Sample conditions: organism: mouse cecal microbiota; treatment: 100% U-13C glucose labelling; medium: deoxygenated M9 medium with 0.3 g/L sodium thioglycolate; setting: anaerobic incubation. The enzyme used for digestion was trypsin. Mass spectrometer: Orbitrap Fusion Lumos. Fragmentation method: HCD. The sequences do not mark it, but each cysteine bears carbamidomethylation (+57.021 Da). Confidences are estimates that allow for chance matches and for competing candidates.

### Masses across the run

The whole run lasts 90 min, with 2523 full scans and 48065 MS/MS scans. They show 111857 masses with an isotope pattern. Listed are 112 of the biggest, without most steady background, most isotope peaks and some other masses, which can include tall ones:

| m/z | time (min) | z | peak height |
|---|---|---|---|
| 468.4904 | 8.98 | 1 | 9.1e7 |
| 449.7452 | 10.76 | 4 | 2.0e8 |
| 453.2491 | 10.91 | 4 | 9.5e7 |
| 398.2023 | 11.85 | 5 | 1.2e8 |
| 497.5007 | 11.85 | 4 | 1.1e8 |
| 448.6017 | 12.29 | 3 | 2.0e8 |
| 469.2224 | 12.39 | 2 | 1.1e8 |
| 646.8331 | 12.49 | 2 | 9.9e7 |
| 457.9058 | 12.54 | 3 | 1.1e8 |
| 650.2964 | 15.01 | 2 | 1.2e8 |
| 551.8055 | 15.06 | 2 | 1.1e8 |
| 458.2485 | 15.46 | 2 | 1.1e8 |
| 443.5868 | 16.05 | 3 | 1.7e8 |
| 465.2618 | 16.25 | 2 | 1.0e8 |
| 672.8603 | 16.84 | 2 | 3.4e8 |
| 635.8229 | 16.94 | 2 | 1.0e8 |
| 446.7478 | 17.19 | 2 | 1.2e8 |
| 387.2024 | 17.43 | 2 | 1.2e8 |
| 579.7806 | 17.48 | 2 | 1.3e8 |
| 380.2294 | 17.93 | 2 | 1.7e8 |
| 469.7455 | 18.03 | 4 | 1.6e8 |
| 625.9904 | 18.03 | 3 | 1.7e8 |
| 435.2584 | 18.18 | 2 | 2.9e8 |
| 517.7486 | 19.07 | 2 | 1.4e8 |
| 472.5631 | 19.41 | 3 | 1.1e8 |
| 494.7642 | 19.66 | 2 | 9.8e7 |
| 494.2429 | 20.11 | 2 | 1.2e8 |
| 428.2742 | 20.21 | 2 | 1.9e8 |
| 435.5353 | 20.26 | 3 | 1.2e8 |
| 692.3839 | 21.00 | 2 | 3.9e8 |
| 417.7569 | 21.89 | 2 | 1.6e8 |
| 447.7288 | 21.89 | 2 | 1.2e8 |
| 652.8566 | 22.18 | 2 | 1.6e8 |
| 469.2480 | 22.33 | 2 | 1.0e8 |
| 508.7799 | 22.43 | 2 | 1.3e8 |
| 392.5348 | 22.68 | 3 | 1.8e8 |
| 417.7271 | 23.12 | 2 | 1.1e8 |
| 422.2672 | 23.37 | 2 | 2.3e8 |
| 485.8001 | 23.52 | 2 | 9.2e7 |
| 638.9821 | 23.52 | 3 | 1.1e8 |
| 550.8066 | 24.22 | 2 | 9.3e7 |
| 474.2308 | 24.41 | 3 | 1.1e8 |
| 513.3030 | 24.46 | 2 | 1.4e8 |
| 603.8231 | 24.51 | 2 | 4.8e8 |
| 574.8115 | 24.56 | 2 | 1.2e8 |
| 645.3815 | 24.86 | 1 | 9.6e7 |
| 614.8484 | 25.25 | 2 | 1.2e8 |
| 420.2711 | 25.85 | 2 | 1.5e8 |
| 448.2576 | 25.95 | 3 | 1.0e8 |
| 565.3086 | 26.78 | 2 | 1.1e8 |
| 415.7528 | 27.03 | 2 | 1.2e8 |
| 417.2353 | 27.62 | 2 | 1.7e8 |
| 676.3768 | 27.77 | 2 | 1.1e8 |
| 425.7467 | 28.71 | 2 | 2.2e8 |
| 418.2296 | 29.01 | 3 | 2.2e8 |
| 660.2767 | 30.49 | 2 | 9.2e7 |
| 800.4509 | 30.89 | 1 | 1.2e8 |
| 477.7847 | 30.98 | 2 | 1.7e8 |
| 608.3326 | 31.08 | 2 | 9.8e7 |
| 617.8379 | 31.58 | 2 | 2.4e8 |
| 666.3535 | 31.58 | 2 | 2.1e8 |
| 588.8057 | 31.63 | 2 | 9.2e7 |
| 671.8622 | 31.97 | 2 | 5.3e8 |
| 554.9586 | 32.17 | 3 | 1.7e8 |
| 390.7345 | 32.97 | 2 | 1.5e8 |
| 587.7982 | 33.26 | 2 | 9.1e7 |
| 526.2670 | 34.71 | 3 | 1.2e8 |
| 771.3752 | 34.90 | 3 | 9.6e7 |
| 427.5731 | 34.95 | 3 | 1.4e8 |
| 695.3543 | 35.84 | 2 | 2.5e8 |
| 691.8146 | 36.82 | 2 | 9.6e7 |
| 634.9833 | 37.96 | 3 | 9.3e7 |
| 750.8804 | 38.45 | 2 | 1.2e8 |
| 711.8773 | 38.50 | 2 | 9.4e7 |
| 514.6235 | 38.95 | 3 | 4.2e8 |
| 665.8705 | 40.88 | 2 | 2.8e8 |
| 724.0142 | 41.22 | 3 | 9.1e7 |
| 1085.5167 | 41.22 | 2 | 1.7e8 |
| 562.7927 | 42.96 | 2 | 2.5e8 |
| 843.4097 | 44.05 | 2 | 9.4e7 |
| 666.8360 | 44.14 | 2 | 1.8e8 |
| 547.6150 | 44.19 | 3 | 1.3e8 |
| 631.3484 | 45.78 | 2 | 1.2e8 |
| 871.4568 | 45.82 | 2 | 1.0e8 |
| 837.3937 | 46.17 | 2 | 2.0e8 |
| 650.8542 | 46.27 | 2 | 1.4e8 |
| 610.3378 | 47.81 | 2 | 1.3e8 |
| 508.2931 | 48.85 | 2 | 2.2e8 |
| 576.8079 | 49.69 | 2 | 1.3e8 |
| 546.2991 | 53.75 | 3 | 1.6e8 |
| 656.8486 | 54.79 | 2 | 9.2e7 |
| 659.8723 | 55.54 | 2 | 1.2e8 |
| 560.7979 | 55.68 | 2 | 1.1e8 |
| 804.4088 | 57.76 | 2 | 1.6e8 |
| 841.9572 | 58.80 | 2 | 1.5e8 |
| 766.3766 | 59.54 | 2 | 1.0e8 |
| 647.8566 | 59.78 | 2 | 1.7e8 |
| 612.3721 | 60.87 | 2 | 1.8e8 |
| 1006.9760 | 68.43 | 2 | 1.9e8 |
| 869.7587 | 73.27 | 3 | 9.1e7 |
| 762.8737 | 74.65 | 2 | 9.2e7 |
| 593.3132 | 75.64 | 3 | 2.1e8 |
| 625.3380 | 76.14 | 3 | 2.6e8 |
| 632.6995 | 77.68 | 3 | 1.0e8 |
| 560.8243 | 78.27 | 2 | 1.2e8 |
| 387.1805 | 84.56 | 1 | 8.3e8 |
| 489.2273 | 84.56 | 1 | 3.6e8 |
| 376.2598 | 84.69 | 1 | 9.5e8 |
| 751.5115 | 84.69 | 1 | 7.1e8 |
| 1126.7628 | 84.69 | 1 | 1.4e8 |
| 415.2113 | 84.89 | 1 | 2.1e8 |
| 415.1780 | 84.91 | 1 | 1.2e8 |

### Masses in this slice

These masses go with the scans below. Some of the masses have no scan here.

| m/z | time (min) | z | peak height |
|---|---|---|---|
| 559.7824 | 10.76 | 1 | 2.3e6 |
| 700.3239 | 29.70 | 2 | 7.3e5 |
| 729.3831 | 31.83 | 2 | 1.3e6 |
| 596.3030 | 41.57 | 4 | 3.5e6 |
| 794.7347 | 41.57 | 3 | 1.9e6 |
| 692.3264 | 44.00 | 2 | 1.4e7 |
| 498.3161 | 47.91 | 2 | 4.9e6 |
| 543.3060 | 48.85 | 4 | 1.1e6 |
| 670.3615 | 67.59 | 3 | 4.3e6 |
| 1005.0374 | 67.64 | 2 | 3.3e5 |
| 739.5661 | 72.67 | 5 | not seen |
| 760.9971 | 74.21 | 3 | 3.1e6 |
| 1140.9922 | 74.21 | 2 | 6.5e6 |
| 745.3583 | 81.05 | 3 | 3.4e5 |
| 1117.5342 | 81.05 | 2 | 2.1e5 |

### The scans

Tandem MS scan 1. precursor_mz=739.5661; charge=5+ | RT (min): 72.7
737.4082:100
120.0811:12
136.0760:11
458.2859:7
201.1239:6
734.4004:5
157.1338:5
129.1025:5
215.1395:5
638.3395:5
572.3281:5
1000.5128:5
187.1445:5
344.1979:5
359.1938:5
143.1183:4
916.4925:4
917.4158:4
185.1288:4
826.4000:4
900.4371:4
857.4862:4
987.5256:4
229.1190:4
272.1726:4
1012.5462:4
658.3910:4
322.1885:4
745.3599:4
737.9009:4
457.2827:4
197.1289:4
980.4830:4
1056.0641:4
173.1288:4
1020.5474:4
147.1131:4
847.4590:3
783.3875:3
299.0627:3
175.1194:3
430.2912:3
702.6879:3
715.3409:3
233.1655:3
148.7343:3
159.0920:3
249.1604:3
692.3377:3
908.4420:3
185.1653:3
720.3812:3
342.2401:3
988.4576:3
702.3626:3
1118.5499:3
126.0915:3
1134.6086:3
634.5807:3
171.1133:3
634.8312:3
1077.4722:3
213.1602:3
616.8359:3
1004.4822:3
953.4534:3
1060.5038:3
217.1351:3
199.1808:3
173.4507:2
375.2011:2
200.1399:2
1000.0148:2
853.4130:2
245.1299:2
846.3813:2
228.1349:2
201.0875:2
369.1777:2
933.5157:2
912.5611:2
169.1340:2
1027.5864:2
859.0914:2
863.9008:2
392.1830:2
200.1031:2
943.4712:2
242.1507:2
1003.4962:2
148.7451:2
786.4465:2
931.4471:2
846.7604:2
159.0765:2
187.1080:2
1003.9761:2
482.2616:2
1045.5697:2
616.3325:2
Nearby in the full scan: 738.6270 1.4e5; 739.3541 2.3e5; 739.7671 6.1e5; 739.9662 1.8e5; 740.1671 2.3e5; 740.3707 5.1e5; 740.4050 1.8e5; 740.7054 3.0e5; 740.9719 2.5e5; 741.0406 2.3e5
Labelled peaks: no ion series assigned
Call: not identified

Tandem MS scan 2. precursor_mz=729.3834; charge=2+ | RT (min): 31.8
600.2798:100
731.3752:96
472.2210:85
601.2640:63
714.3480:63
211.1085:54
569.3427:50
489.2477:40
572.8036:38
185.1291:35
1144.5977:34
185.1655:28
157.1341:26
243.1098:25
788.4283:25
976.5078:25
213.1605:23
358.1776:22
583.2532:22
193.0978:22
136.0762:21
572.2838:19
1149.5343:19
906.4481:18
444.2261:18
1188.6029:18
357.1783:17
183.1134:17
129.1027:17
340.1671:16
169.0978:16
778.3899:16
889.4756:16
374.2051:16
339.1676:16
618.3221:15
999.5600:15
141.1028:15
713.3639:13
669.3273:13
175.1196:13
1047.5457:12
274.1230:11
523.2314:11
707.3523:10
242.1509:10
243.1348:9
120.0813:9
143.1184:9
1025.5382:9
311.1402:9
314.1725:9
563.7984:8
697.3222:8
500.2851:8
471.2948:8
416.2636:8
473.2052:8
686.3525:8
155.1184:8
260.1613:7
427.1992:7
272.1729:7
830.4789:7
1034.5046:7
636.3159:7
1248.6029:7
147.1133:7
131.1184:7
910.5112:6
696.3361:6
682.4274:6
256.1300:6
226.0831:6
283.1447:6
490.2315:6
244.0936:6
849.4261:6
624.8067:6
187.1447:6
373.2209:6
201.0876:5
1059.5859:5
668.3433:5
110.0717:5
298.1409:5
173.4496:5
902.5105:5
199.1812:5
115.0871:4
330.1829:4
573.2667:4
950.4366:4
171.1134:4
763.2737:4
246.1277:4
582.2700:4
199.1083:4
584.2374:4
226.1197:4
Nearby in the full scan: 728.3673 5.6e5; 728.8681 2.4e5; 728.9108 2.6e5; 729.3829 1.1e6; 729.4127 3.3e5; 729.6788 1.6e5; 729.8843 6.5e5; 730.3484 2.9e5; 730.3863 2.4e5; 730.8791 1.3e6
Labelled peaks: 157.13 = a_2 | 175.12 = y_1 | 185.13 = b_2 | 314.17 = b_3 | 416.26 = y_3 | 563.80 = y_11-H2O++ | 572.80 = y_11++ | 618.32 = y_5 | 788.43 = y_7 | 889.48 = y_8 | 976.51 = y_9 | 1047.55 = y_10 | 1144.60 = y_11
Call: IAEPASTGLSDQLR - high, 99%

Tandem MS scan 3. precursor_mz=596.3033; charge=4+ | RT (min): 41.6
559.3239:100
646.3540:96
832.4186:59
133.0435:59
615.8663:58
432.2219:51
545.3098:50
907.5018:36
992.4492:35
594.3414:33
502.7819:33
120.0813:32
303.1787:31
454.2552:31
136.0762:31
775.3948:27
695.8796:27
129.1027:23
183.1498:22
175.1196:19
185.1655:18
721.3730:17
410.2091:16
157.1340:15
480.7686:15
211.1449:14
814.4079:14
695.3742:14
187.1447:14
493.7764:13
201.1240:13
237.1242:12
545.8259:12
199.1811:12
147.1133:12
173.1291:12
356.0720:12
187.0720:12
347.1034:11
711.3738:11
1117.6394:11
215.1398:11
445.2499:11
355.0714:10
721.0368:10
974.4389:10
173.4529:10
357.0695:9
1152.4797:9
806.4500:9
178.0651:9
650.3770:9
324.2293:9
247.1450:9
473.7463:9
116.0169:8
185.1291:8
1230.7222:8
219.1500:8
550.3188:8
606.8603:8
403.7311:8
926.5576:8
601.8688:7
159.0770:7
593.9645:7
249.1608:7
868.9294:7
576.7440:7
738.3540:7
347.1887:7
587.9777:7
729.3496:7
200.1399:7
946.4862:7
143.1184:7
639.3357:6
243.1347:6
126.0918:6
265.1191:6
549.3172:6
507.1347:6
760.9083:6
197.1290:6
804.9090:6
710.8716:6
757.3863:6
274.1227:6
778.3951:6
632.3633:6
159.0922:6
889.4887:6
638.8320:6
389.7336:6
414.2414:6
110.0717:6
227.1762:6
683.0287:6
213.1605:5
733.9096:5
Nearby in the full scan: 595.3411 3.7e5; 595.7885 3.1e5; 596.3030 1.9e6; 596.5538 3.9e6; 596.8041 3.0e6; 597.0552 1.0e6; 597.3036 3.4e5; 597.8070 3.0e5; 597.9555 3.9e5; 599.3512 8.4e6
Labelled peaks: no ion series assigned
Call: no reliable match

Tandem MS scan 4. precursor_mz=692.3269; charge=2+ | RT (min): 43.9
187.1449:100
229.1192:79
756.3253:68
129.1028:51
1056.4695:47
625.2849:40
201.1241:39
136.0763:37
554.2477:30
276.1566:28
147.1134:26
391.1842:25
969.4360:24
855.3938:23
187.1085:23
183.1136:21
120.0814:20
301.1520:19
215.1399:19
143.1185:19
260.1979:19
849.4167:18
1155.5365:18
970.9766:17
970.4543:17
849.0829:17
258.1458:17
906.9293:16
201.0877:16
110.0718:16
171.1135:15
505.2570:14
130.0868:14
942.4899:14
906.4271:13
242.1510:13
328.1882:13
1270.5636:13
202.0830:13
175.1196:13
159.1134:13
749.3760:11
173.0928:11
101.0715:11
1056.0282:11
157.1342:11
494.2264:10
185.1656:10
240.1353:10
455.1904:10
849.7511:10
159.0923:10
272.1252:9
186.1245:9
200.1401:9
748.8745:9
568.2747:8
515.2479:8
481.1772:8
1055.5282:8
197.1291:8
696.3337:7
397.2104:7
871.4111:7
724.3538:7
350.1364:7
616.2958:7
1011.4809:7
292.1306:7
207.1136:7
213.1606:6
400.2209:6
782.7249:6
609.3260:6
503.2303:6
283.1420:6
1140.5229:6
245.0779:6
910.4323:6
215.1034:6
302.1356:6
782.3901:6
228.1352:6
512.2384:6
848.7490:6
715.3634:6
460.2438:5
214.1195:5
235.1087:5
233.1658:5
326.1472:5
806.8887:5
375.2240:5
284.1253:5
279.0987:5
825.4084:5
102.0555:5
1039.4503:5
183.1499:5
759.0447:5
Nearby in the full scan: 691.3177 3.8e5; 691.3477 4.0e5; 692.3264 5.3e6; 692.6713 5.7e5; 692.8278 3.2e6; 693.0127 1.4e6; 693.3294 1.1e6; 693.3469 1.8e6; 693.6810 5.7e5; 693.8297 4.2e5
Labelled peaks: 102.06 = imm. E | 129.10 = y_1-H2O | 130.09 = y_1-NH3 | 136.08 = imm. Y | 147.11 = y_1 | 201.12 = a_2 | 229.12 = b_2 | 258.15 = y_2-H2O | 276.16 = y_2 | 283.14 = VSN-H2O internal | 284.13 = DVS-H2O internal | 301.15 = VSN internal | 302.14 = DVS internal | 328.19 = b_3 | 350.14 = AYD internal | 391.18 = y_3 | 397.21 = b_4-H2O | 400.22 = VSNV internal | 481.18 = MAYD internal | 512.24 = b_5-NH3 | 554.25 = y_4 | 625.28 = y_5 | 756.33 = y_6 | 855.39 = y_7 | 969.44 = y_8 | 1039.45 = y_9-NH3 | 1056.47 = y_9 | 1155.54 = y_10 | 1270.56 = y_11
Call: IDVSNVMAYDEK - high, 99%
Looks chimeric with: TSHEIQKIETWDYADLK, 3+, precursor 693.01. Ions: 260.20 = y_2 | 326.15 = b_3 | 375.22 = y_3 | 455.19 = b_4 | 568.27 = b_5 | 609.33 = y_5 | 696.33 = b_6 | 724.35 = y_6 | 910.43 = y_7 | 1011.48 = y_8 | 1140.52 = y_9

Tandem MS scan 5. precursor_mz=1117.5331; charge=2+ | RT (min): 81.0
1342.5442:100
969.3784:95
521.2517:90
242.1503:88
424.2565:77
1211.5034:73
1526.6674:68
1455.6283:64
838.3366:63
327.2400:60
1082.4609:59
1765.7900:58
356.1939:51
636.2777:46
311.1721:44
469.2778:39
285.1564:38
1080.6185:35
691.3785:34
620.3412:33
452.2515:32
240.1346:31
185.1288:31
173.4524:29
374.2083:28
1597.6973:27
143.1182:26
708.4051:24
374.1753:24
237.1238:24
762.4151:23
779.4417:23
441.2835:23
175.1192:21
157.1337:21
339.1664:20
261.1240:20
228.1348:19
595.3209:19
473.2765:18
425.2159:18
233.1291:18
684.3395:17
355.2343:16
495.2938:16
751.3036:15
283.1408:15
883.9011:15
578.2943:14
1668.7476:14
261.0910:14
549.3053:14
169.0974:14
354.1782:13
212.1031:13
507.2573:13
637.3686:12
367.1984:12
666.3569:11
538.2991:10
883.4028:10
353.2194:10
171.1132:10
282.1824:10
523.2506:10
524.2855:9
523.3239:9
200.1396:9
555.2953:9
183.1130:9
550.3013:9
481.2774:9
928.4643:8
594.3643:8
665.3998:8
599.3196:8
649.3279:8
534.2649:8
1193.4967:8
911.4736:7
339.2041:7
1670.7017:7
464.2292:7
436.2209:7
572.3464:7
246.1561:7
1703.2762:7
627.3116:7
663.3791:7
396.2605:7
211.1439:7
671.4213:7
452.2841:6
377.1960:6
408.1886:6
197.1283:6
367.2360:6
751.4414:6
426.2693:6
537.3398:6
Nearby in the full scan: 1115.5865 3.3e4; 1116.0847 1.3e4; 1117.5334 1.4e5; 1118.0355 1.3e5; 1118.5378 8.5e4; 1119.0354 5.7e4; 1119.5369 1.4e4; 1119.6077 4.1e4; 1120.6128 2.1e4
Labelled peaks: 143.12 = GL-CO internal | 157.13 = a_2 | 169.10 = PA internal | 171.11 = GL internal | 175.12 = y_1 | 185.13 = b_2 | 200.14 = LN-CO internal | 212.10 = NP internal | 228.13 = LN internal | 240.13 = PAA internal | 242.15 = b_3 | 246.16 = y_2 | 261.09 = ME internal | 283.14 = NPA internal | 285.16 = GLN internal | 311.17 = PAAA internal | 327.24 = a_4 | 354.18 = NPAA internal | 355.23 = b_4 | 356.19 = AGLN internal | 374.18 = LME internal | 377.20 = y_3 | 424.26 = PAAAL internal | 441.28 = a_5 | 452.25 = b_5-NH3 | 464.23 = y_4 | 469.28 = b_5 | 521.25 = y_5 | 549.31 = b_6-NH3 | 555.30 = PAAALM internal | 620.34 = b_7-NH3 | 636.28 = y_6 | 637.37 = b_7 | 691.38 = b_8-NH3 | 708.41 = b_8 | 751.30 = y_7 | 762.42 = b_9-NH3 | 779.44 = b_9 | 838.34 = y_8 | 883.40 = y_17++ | 883.90 = y_17++ M+1 | 969.38 = y_9 | 1082.46 = y_10 | 1193.50 = y_11-H2O | 1211.50 = y_11 | 1342.54 = y_12 | 1455.63 = y_13 | 1526.67 = y_14 | 1597.70 = y_15 | 1668.75 = y_16 | 1765.79 = y_17
Call: LAGLNPAAALMEIMSDDGSMAR - high, 99%

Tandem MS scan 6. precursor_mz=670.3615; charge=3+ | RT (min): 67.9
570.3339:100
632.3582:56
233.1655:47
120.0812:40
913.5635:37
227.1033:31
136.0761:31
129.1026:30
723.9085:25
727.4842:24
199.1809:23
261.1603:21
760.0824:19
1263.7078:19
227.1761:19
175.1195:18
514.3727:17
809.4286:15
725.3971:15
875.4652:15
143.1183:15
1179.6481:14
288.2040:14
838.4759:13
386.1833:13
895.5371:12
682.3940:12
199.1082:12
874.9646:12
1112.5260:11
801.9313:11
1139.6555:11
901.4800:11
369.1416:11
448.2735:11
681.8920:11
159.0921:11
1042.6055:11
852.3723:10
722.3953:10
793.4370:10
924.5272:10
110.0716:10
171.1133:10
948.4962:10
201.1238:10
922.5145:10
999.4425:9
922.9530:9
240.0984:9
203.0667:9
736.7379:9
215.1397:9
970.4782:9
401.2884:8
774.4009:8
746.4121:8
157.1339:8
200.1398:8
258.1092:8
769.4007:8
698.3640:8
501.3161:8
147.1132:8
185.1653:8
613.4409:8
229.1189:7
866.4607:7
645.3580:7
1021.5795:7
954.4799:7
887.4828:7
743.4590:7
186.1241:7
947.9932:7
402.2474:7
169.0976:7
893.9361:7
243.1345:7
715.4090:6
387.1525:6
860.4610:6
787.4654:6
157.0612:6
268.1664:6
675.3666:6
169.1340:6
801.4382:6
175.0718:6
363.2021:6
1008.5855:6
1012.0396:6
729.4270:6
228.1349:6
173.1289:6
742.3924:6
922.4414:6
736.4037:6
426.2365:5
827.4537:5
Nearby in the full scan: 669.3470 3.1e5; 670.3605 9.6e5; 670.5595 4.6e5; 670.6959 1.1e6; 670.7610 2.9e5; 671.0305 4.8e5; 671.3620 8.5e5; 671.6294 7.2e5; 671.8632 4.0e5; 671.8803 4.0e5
Labelled peaks: 110.07 = imm. H | 120.08 = imm. F | 175.12 = y_1 | 186.12 = y_3-H2O++ | 233.17 = a_2 | 261.16 = b_2 | 288.20 = y_2 | 369.14 = EQE-H2O internal | 387.15 = EQE internal | 632.36 = y_11++ | 681.89 = y_12++ | 682.39 = y_12++ M+1 | 746.41 = y_13++ | 787.47 = y_7 | 801.44 = y_14-H2O++ | 801.93 = y_14-NH3++ | 874.96 = y_15++ | 875.47 = y_15++ M+1 | 924.53 = y_8 | 948.50 = y_16++ | 1263.71 = y_11
Call: LFEQEVPEIHDGLITIR - high, 99%

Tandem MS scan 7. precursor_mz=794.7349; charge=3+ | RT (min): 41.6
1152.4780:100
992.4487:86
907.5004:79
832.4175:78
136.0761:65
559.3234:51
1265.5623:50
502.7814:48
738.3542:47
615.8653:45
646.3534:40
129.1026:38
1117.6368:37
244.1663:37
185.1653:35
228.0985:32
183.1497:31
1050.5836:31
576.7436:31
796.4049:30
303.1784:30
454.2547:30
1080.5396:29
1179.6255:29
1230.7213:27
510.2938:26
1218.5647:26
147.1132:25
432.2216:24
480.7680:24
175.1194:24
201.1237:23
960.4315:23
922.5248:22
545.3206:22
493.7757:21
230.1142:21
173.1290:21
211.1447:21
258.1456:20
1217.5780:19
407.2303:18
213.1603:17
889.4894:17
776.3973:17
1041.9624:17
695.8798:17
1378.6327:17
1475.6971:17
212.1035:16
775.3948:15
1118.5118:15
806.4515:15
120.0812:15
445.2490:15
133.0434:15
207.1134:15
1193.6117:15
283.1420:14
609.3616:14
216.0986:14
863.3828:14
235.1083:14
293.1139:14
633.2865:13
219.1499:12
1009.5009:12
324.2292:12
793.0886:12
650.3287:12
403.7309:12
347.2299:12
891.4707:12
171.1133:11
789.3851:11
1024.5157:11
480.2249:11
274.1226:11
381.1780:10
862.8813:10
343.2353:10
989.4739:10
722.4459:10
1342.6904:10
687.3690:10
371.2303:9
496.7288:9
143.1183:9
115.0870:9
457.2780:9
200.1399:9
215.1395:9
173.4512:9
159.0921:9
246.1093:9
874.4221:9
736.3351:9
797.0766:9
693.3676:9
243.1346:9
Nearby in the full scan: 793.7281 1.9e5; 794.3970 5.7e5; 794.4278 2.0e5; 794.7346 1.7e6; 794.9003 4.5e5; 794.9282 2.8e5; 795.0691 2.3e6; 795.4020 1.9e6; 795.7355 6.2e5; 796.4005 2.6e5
Labelled peaks: 133.04 = imm. C(cam) | 173.13 = SL-CO internal | 175.12 = y_1 | 183.15 = PI-CO internal | 200.14 = b_2 | 201.12 = SL internal | 211.14 = PI internal | 215.14 = LT internal | 243.13 = LE internal | 274.12 = LC internal | 303.18 = y_2 | 324.23 = PIL internal | 403.73 = b_7++ | 445.25 = b_8-H2O++ | 454.25 = b_8++ | 493.78 = b_9-H2O++ | 496.73 = y_8++ | 502.78 = b_9++ | 559.32 = y_4 | 576.74 = y_9++ | 615.87 = b_11++ | 633.29 = y_10++ | 646.35 = y_5 | 687.37 = b_12-NH3++ | 693.37 = b_6 | 695.88 = b_12++ | 738.35 = y_12++ | 775.39 = y_6 | 806.45 = b_7 | 832.42 = y_7 | 889.49 = b_8-H2O | 907.50 = b_8 | 992.45 = y_8 | 1117.64 = b_10 | 1152.48 = y_9 | 1230.72 = b_11 | 1265.56 = y_10 | 1475.70 = y_12
Call: KALEHNLTPILCCGESLE[Methyl]QR - low, 40%; or KALEHNLTPILCCGE[Methyl]SLEQR - very low, 10%

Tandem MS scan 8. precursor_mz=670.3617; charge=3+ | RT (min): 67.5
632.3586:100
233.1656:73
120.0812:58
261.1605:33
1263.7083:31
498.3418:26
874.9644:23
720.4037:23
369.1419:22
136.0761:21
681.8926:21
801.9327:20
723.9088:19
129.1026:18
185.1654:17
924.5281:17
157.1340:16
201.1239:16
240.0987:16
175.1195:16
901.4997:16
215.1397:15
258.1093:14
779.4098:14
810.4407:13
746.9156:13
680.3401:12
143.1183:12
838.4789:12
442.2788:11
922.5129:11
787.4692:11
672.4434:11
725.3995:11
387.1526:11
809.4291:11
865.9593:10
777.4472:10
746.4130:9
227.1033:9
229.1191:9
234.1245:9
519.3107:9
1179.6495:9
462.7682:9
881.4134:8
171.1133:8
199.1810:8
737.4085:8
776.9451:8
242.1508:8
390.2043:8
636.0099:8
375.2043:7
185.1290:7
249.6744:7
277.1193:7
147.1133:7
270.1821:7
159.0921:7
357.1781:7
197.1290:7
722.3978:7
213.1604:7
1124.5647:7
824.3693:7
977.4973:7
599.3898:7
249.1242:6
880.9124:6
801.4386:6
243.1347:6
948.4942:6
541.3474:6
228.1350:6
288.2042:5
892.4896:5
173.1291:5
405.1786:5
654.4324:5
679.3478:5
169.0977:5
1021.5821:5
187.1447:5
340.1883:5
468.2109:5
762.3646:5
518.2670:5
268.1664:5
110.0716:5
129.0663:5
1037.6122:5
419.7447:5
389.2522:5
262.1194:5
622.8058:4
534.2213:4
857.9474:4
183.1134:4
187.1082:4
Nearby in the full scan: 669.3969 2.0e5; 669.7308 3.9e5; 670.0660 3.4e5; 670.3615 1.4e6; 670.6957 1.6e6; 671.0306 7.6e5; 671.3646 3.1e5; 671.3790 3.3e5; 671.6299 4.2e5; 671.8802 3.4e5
Same precursor as scan 6 and at about the same time. Shared peaks include that scan's y_7, y_8, y_11, y_11++, y_12++, y_13++, y_15++ and y_16++.
Labelled peaks: 110.07 = imm. H | 120.08 = imm. F | 143.12 = GL-CO internal | 171.11 = GL internal | 175.12 = y_1 | 187.14 = IT-CO internal | 197.13 = VP internal | 201.12 = EV-CO internal | 215.14 = IT internal | 227.10 = PE internal | 229.12 = EV internal | 233.17 = a_2 | 240.10 = EQ-H2O internal | 243.13 = EI internal | 249.12 = FE-CO internal | 258.11 = EQ internal | 261.16 = b_2 | 277.12 = FE internal | 288.20 = y_2 | 340.19 = PEI internal | 357.18 = QEV internal | 369.14 = EQE-H2O internal | 387.15 = EQE internal | 389.25 = y_3 | 390.20 = b_3 | 405.18 = FEQ internal | 462.77 = y_8++ | 518.27 = b_4 | 519.31 = y_9++ | 534.22 = FEQE internal | 632.36 = y_11++ | 654.43 = y_6-H2O | 672.44 = y_6 | 681.89 = y_12++ | 737.41 = y_13-H2O++ | 746.41 = y_13++ | 746.92 = y_13++ M+1 | 787.47 = y_7 | 801.44 = y_14-H2O++ | 801.93 = y_14-NH3++ | 810.44 = y_14++ | 865.96 = y_15-H2O++ | 874.96 = y_15++ | 924.53 = y_8 | 948.49 = y_16++ | 1037.61 = y_9 | 1263.71 = y_11
Call: LFEQEVPEIHDGLITIR - high, 99%

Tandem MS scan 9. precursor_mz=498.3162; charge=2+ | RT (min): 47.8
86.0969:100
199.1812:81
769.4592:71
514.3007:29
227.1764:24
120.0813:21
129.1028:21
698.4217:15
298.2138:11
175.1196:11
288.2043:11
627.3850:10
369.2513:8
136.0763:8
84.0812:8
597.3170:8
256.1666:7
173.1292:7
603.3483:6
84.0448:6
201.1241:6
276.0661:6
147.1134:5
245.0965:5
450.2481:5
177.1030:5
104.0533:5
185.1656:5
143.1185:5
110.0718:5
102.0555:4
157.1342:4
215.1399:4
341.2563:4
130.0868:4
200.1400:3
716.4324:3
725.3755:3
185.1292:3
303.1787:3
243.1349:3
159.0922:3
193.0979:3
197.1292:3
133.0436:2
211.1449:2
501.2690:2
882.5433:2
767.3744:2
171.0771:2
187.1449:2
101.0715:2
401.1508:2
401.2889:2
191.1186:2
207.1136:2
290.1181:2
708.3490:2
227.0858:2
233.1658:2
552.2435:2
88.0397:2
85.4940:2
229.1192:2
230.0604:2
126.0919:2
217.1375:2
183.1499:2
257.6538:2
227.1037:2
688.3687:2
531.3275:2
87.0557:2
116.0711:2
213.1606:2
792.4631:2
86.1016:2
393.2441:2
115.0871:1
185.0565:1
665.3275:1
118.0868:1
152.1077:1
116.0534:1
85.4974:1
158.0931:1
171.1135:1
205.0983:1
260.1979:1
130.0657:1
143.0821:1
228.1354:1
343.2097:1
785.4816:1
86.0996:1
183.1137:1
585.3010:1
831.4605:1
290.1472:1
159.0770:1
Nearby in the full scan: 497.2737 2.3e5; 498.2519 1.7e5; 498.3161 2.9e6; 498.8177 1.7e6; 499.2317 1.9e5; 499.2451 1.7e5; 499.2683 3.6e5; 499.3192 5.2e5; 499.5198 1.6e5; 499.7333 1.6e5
Labelled peaks: 84.04 = imm. E-H2O | 86.10 = imm. L/I | 102.06 = imm. E | 115.09 = AA-CO internal | 143.08 = AA internal | 157.13 = IA-CO internal | 158.09 = y_1-NH3 | 175.12 = y_1 | 183.15 = LP-CO internal | 185.13 = IA internal | 199.18 = a_2 | 211.14 = LP internal | 215.14 = EI-CO internal | 227.10 = PE internal | 227.18 = b_2 | 243.13 = EI internal | 256.17 = IAA internal | 257.65 = y_4++ | 288.20 = y_2 | 298.21 = b_3 | 341.26 = a_4 | 369.25 = b_4 | 514.30 = y_4 | 627.39 = y_5 | 698.42 = y_6 | 769.46 = y_7 | 882.54 = y_8
Call: LIAALPEIR - fairly high, 95%

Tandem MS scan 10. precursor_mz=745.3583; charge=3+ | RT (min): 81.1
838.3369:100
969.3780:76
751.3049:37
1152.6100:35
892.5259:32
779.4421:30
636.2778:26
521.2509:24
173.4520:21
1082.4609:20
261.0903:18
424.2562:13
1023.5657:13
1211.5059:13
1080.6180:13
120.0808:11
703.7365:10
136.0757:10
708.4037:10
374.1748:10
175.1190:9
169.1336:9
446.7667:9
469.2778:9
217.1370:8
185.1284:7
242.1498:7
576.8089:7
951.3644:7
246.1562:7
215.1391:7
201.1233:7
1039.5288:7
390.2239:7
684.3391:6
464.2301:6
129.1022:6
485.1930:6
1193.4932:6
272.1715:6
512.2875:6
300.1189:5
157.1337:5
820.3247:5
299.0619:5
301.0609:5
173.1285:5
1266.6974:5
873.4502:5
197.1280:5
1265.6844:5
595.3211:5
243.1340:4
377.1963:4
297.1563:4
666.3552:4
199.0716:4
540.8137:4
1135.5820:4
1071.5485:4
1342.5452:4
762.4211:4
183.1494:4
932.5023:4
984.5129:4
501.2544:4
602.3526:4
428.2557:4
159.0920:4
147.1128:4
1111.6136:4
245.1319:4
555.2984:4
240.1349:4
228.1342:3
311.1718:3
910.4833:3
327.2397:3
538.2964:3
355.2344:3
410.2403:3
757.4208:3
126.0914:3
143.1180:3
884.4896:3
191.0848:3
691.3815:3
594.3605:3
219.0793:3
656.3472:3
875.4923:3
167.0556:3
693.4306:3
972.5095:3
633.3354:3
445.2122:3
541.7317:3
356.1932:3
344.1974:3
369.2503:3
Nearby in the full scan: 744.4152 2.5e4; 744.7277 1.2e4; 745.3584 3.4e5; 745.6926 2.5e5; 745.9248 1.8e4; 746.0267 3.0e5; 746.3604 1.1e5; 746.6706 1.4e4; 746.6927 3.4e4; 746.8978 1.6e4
Same neutral mass as scan 5, at another charge and at about the same time. Recurring here: scan 5's y_5, y_6, y_7, y_8, y_9, y_10, y_11 and y_12.
Labelled peaks: 157.13 = a_2 | 175.12 = y_1 | 185.13 = b_2 | 191.08 = MS-CO internal | 215.14 = EI-CO internal | 217.14 = LM-CO internal | 219.08 = MS internal | 228.13 = LN internal | 240.13 = PAA internal | 242.15 = b_3 | 243.13 = EI internal | 245.13 = LM internal | 246.16 = y_2 | 261.09 = ME internal | 311.17 = PAAA internal | 327.24 = a_4 | 355.23 = b_4 | 356.19 = AGLN internal | 374.17 = LME internal | 377.20 = y_3 | 424.26 = PAAAL internal | 445.21 = ALME internal | 464.23 = y_4 | 469.28 = b_5 | 485.19 = y_9++ | 521.25 = y_5 | 541.73 = y_10++ | 555.30 = PAAALM internal | 636.28 = y_6 | 691.38 = b_8-NH3 | 708.40 = b_8 | 751.30 = y_7 | 762.42 = b_9-NH3 | 779.44 = b_9 | 820.32 = y_8-H2O | 838.34 = y_8 | 875.49 = b_10-NH3 | 892.53 = b_10 | 951.36 = y_9-H2O | 969.38 = y_9 | 1023.57 = b_11 | 1082.46 = y_10 | 1135.58 = b_12-NH3 | 1152.61 = b_12 | 1193.49 = y_11-H2O | 1211.51 = y_11 | 1265.68 = b_13 | 1266.70 = b_13 M+1 | 1342.55 = y_12
Call: LAGLNPAAALMEIMSDDGSMAR - high, 99%

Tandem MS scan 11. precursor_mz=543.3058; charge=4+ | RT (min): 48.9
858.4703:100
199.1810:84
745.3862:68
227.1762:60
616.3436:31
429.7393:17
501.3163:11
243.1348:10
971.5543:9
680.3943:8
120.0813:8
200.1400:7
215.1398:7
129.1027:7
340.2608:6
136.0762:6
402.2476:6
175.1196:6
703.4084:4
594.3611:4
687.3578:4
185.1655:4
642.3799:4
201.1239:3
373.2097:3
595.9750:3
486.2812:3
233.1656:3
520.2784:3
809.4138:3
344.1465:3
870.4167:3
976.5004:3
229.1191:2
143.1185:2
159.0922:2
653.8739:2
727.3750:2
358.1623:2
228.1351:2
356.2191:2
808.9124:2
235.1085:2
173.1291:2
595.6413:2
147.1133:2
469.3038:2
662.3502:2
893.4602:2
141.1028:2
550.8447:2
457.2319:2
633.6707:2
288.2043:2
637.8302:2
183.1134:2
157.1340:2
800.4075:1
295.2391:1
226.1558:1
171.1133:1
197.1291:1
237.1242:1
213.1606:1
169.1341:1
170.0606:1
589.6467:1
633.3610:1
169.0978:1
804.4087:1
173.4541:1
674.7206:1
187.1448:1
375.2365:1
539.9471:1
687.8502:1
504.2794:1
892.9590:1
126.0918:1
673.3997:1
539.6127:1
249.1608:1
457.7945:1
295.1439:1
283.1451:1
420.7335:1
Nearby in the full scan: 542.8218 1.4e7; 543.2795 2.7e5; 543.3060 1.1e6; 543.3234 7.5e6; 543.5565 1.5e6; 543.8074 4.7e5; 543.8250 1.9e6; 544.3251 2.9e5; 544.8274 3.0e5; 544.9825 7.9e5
Labelled peaks: 175.12 = y_1 | 200.14 = y_3-NH3++ | 457.79 = y_7++ | 550.84 = y_9++ | 594.36 = y_10++ | 642.38 = y_16+++ | 673.40 = y_5 | 680.39 = y_17+++ | 870.42 = b_7
Call: MNLRPEEISSVIKEQIKR - fairly high, 90%

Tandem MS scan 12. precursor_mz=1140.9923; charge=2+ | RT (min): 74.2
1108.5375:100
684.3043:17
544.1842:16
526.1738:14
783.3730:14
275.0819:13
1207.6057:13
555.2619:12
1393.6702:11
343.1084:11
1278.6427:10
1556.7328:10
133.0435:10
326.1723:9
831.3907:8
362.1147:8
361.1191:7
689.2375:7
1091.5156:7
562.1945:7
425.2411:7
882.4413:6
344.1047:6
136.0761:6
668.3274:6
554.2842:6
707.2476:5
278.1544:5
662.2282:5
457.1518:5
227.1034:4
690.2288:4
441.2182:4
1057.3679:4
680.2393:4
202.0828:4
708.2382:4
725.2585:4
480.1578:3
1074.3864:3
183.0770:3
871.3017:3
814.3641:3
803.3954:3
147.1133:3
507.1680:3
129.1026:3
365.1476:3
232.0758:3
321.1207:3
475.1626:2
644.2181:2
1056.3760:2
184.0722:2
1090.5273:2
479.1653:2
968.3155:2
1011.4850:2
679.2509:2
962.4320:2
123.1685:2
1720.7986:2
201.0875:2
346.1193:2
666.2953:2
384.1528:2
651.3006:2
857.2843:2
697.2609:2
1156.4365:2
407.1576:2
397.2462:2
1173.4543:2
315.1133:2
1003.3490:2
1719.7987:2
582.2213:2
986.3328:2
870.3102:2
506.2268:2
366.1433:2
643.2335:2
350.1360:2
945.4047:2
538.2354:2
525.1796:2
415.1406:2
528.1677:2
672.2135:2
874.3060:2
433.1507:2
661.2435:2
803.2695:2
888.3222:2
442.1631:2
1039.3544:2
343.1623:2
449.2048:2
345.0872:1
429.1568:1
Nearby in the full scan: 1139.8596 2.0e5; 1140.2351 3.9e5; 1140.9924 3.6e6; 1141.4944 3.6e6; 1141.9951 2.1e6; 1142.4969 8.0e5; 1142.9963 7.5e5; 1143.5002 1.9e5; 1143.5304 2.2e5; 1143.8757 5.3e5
Labelled peaks: 129.10 = y_1-H2O | 133.04 = imm. C(cam) | 136.08 = imm. Y | 147.11 = y_1 | 183.08 = b_2-H2O | 184.07 = NS-H2O internal | 201.09 = b_2 | 202.08 = NS internal | 227.10 = PE internal | 232.08 = AC internal | 275.08 = CN internal | 278.15 = y_2 | 326.17 = VPE internal | 343.11 = b_3-H2O | 343.16 = VEN internal | 344.10 = CNS-H2O internal | 346.12 = ACN internal | 350.14 = YDA internal | 361.12 = b_3 | 362.11 = CNS internal | 365.15 = NSY internal | 407.16 = ENY internal | 425.24 = VPEV internal | 433.15 = ACNS internal | 441.22 = y_3 | 442.16 = YYD internal | 449.20 = YDAV internal | 457.15 = b_4-H2O | 475.16 = b_4 | 506.23 = VENY internal | 525.18 = CNSY internal | 538.24 = y_4-NH3 | 544.18 = b_5-H2O | 554.28 = PEVVE internal | 555.26 = y_4 | 562.19 = b_5 | 666.30 = y_5-H2O | 668.33 = PEVVEN internal | 684.30 = y_5 | 697.26 = a_6 | 707.25 = b_6-H2O | 708.24 = b_6-NH3 | 725.26 = b_6 | 783.37 = y_6 | 870.31 = b_7-H2O | 871.30 = b_7-NH3 | 882.44 = y_7 | 888.32 = b_7 | 1003.35 = b_8 | 1011.49 = y_8 | 1056.38 = b_9-H2O | 1057.37 = b_9-NH3 | 1074.39 = b_9 | 1090.53 = y_9-H2O | 1091.52 = y_9-NH3 | 1108.54 = y_9 | 1156.44 = b_10-NH3 | 1173.45 = b_10 | 1207.61 = y_10 | 1278.64 = y_11 | 1393.67 = y_12 | 1556.73 = y_13 | 1719.80 = y_14 | 1720.80 = y_14 M+1
Call: EACNSYYDAVPEVVENYMK - high, 99%

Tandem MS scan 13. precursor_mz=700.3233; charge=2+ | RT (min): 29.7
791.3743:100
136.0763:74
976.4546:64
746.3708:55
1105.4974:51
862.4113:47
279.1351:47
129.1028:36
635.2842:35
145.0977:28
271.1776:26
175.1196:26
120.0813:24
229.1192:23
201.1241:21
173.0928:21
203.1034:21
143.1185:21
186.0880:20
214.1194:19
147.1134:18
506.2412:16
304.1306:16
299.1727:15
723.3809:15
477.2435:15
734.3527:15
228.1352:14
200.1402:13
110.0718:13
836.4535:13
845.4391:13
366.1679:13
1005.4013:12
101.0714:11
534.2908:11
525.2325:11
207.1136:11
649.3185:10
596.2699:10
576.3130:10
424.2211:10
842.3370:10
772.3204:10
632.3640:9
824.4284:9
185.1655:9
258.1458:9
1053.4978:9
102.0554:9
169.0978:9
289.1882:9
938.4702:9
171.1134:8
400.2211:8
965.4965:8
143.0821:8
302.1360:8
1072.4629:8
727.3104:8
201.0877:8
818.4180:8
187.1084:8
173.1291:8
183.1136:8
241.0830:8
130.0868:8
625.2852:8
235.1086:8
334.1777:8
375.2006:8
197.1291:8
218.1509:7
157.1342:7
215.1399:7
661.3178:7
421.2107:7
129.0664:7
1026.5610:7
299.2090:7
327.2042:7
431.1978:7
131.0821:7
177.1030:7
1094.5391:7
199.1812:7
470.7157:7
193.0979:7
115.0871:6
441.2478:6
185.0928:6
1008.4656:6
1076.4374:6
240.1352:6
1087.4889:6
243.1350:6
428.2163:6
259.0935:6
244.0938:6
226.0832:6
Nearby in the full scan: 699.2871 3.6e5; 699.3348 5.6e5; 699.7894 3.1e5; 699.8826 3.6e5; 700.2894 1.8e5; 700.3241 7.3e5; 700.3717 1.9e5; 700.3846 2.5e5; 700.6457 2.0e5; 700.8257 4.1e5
Against scan 4, the neutral mass is about 15.99 Da heavier. Shared peaks include scan 4's b_2, y_1 and y_5. Shifted by that mass: that scan's y_6 to 772.32, y_9 to 1072.46.
Labelled peaks: 102.06 = imm. E | 129.10 = y_1-H2O | 130.09 = y_1-NH3 | 136.08 = imm. Y | 147.11 = y_1 | 201.12 = a_2 | 229.12 = b_2 | 258.15 = y_2-H2O | 625.29 = y_5 | 772.32 = y_6 | 1008.47 = y_9-CH4SO | 1072.46 = y_9
Call: IDVSNVM[Oxidation]AYDEK - fairly high, 90%
Looks chimeric with: GSGFDNTFVSNTR, 2+, precursor 701.32. Ions: 175.12 = y_1 | 477.24 = y_4 | 576.31 = y_5 | 723.38 = y_6 | 824.43 = y_7 | 938.47 = y_8 | 1053.50 = y_9

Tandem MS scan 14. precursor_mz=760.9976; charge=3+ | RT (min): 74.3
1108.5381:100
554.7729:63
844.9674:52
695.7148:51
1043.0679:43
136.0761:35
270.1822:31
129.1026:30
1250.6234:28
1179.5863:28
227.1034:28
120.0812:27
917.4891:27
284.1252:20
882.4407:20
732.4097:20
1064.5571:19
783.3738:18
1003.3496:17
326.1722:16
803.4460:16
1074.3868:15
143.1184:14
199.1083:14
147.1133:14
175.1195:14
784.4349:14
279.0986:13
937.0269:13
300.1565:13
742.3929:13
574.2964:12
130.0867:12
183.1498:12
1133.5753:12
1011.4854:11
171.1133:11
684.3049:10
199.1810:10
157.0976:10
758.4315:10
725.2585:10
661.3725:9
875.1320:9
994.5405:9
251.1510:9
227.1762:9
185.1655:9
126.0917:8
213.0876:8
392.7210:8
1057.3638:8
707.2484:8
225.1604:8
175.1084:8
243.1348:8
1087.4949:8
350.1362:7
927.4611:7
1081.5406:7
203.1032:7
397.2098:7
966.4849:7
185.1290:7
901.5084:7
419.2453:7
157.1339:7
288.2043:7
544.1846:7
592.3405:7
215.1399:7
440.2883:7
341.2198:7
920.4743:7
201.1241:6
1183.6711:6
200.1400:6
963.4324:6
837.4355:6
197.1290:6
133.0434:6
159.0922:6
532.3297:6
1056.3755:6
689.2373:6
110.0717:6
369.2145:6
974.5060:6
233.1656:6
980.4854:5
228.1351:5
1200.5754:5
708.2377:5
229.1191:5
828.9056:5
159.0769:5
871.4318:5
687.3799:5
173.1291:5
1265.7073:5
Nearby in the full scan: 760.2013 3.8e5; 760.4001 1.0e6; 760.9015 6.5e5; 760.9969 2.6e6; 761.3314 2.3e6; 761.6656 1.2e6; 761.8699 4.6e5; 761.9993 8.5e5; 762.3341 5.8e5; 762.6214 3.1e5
Same neutral mass as scan 12, at another charge and at about the same time. Recurring here: that scan's b_8, b_9, y_1, y_5, y_6, y_7, y_8 and y_9.
Labelled peaks: 129.10 = y_1-H2O | 130.09 = y_1-NH3 | 133.04 = imm. C(cam) | 136.08 = imm. Y | 147.11 = y_1 | 326.17 = VPE internal | 350.14 = YDA internal | 397.21 = AVPE internal | 544.18 = b_5-H2O | 554.77 = y_9++ | 684.30 = y_5 | 707.25 = b_6-H2O | 708.24 = b_6-NH3 | 725.26 = b_6 | 783.37 = y_6 | 882.44 = y_7 | 1003.35 = b_8 | 1011.49 = y_8 | 1056.38 = b_9-H2O | 1057.36 = b_9-NH3 | 1074.39 = b_9 | 1108.54 = y_9
Call: EACNSYYDAVPEVVENYMK - high, 99%

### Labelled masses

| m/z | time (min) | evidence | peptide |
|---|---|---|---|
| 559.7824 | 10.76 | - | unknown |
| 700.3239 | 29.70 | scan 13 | IDVSNVM[Oxidation]AYDEK |
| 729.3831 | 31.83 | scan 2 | IAEPASTGLSDQLR |
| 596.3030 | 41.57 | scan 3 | unknown |
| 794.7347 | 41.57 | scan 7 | KALEHNLTPILCCGESLE[Methyl]QR (only a guess) |
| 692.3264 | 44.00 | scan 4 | IDVSNVMAYDEK |
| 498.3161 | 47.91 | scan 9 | LIAALPEIR |
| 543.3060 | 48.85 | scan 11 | MNLRPEEISSVIKEQIKR |
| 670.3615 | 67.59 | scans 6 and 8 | LFEQEVPEIHDGLITIR |
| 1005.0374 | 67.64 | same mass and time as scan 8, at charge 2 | LFEQEVPEIHDGLITIR |
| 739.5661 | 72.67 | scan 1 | unknown |
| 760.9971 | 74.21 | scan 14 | EACNSYYDAVPEVVENYMK |
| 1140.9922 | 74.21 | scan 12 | EACNSYYDAVPEVVENYMK |
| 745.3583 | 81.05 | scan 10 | LAGLNPAAALMEIMSDDGSMAR |
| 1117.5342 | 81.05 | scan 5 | LAGLNPAAALMEIMSDDGSMAR |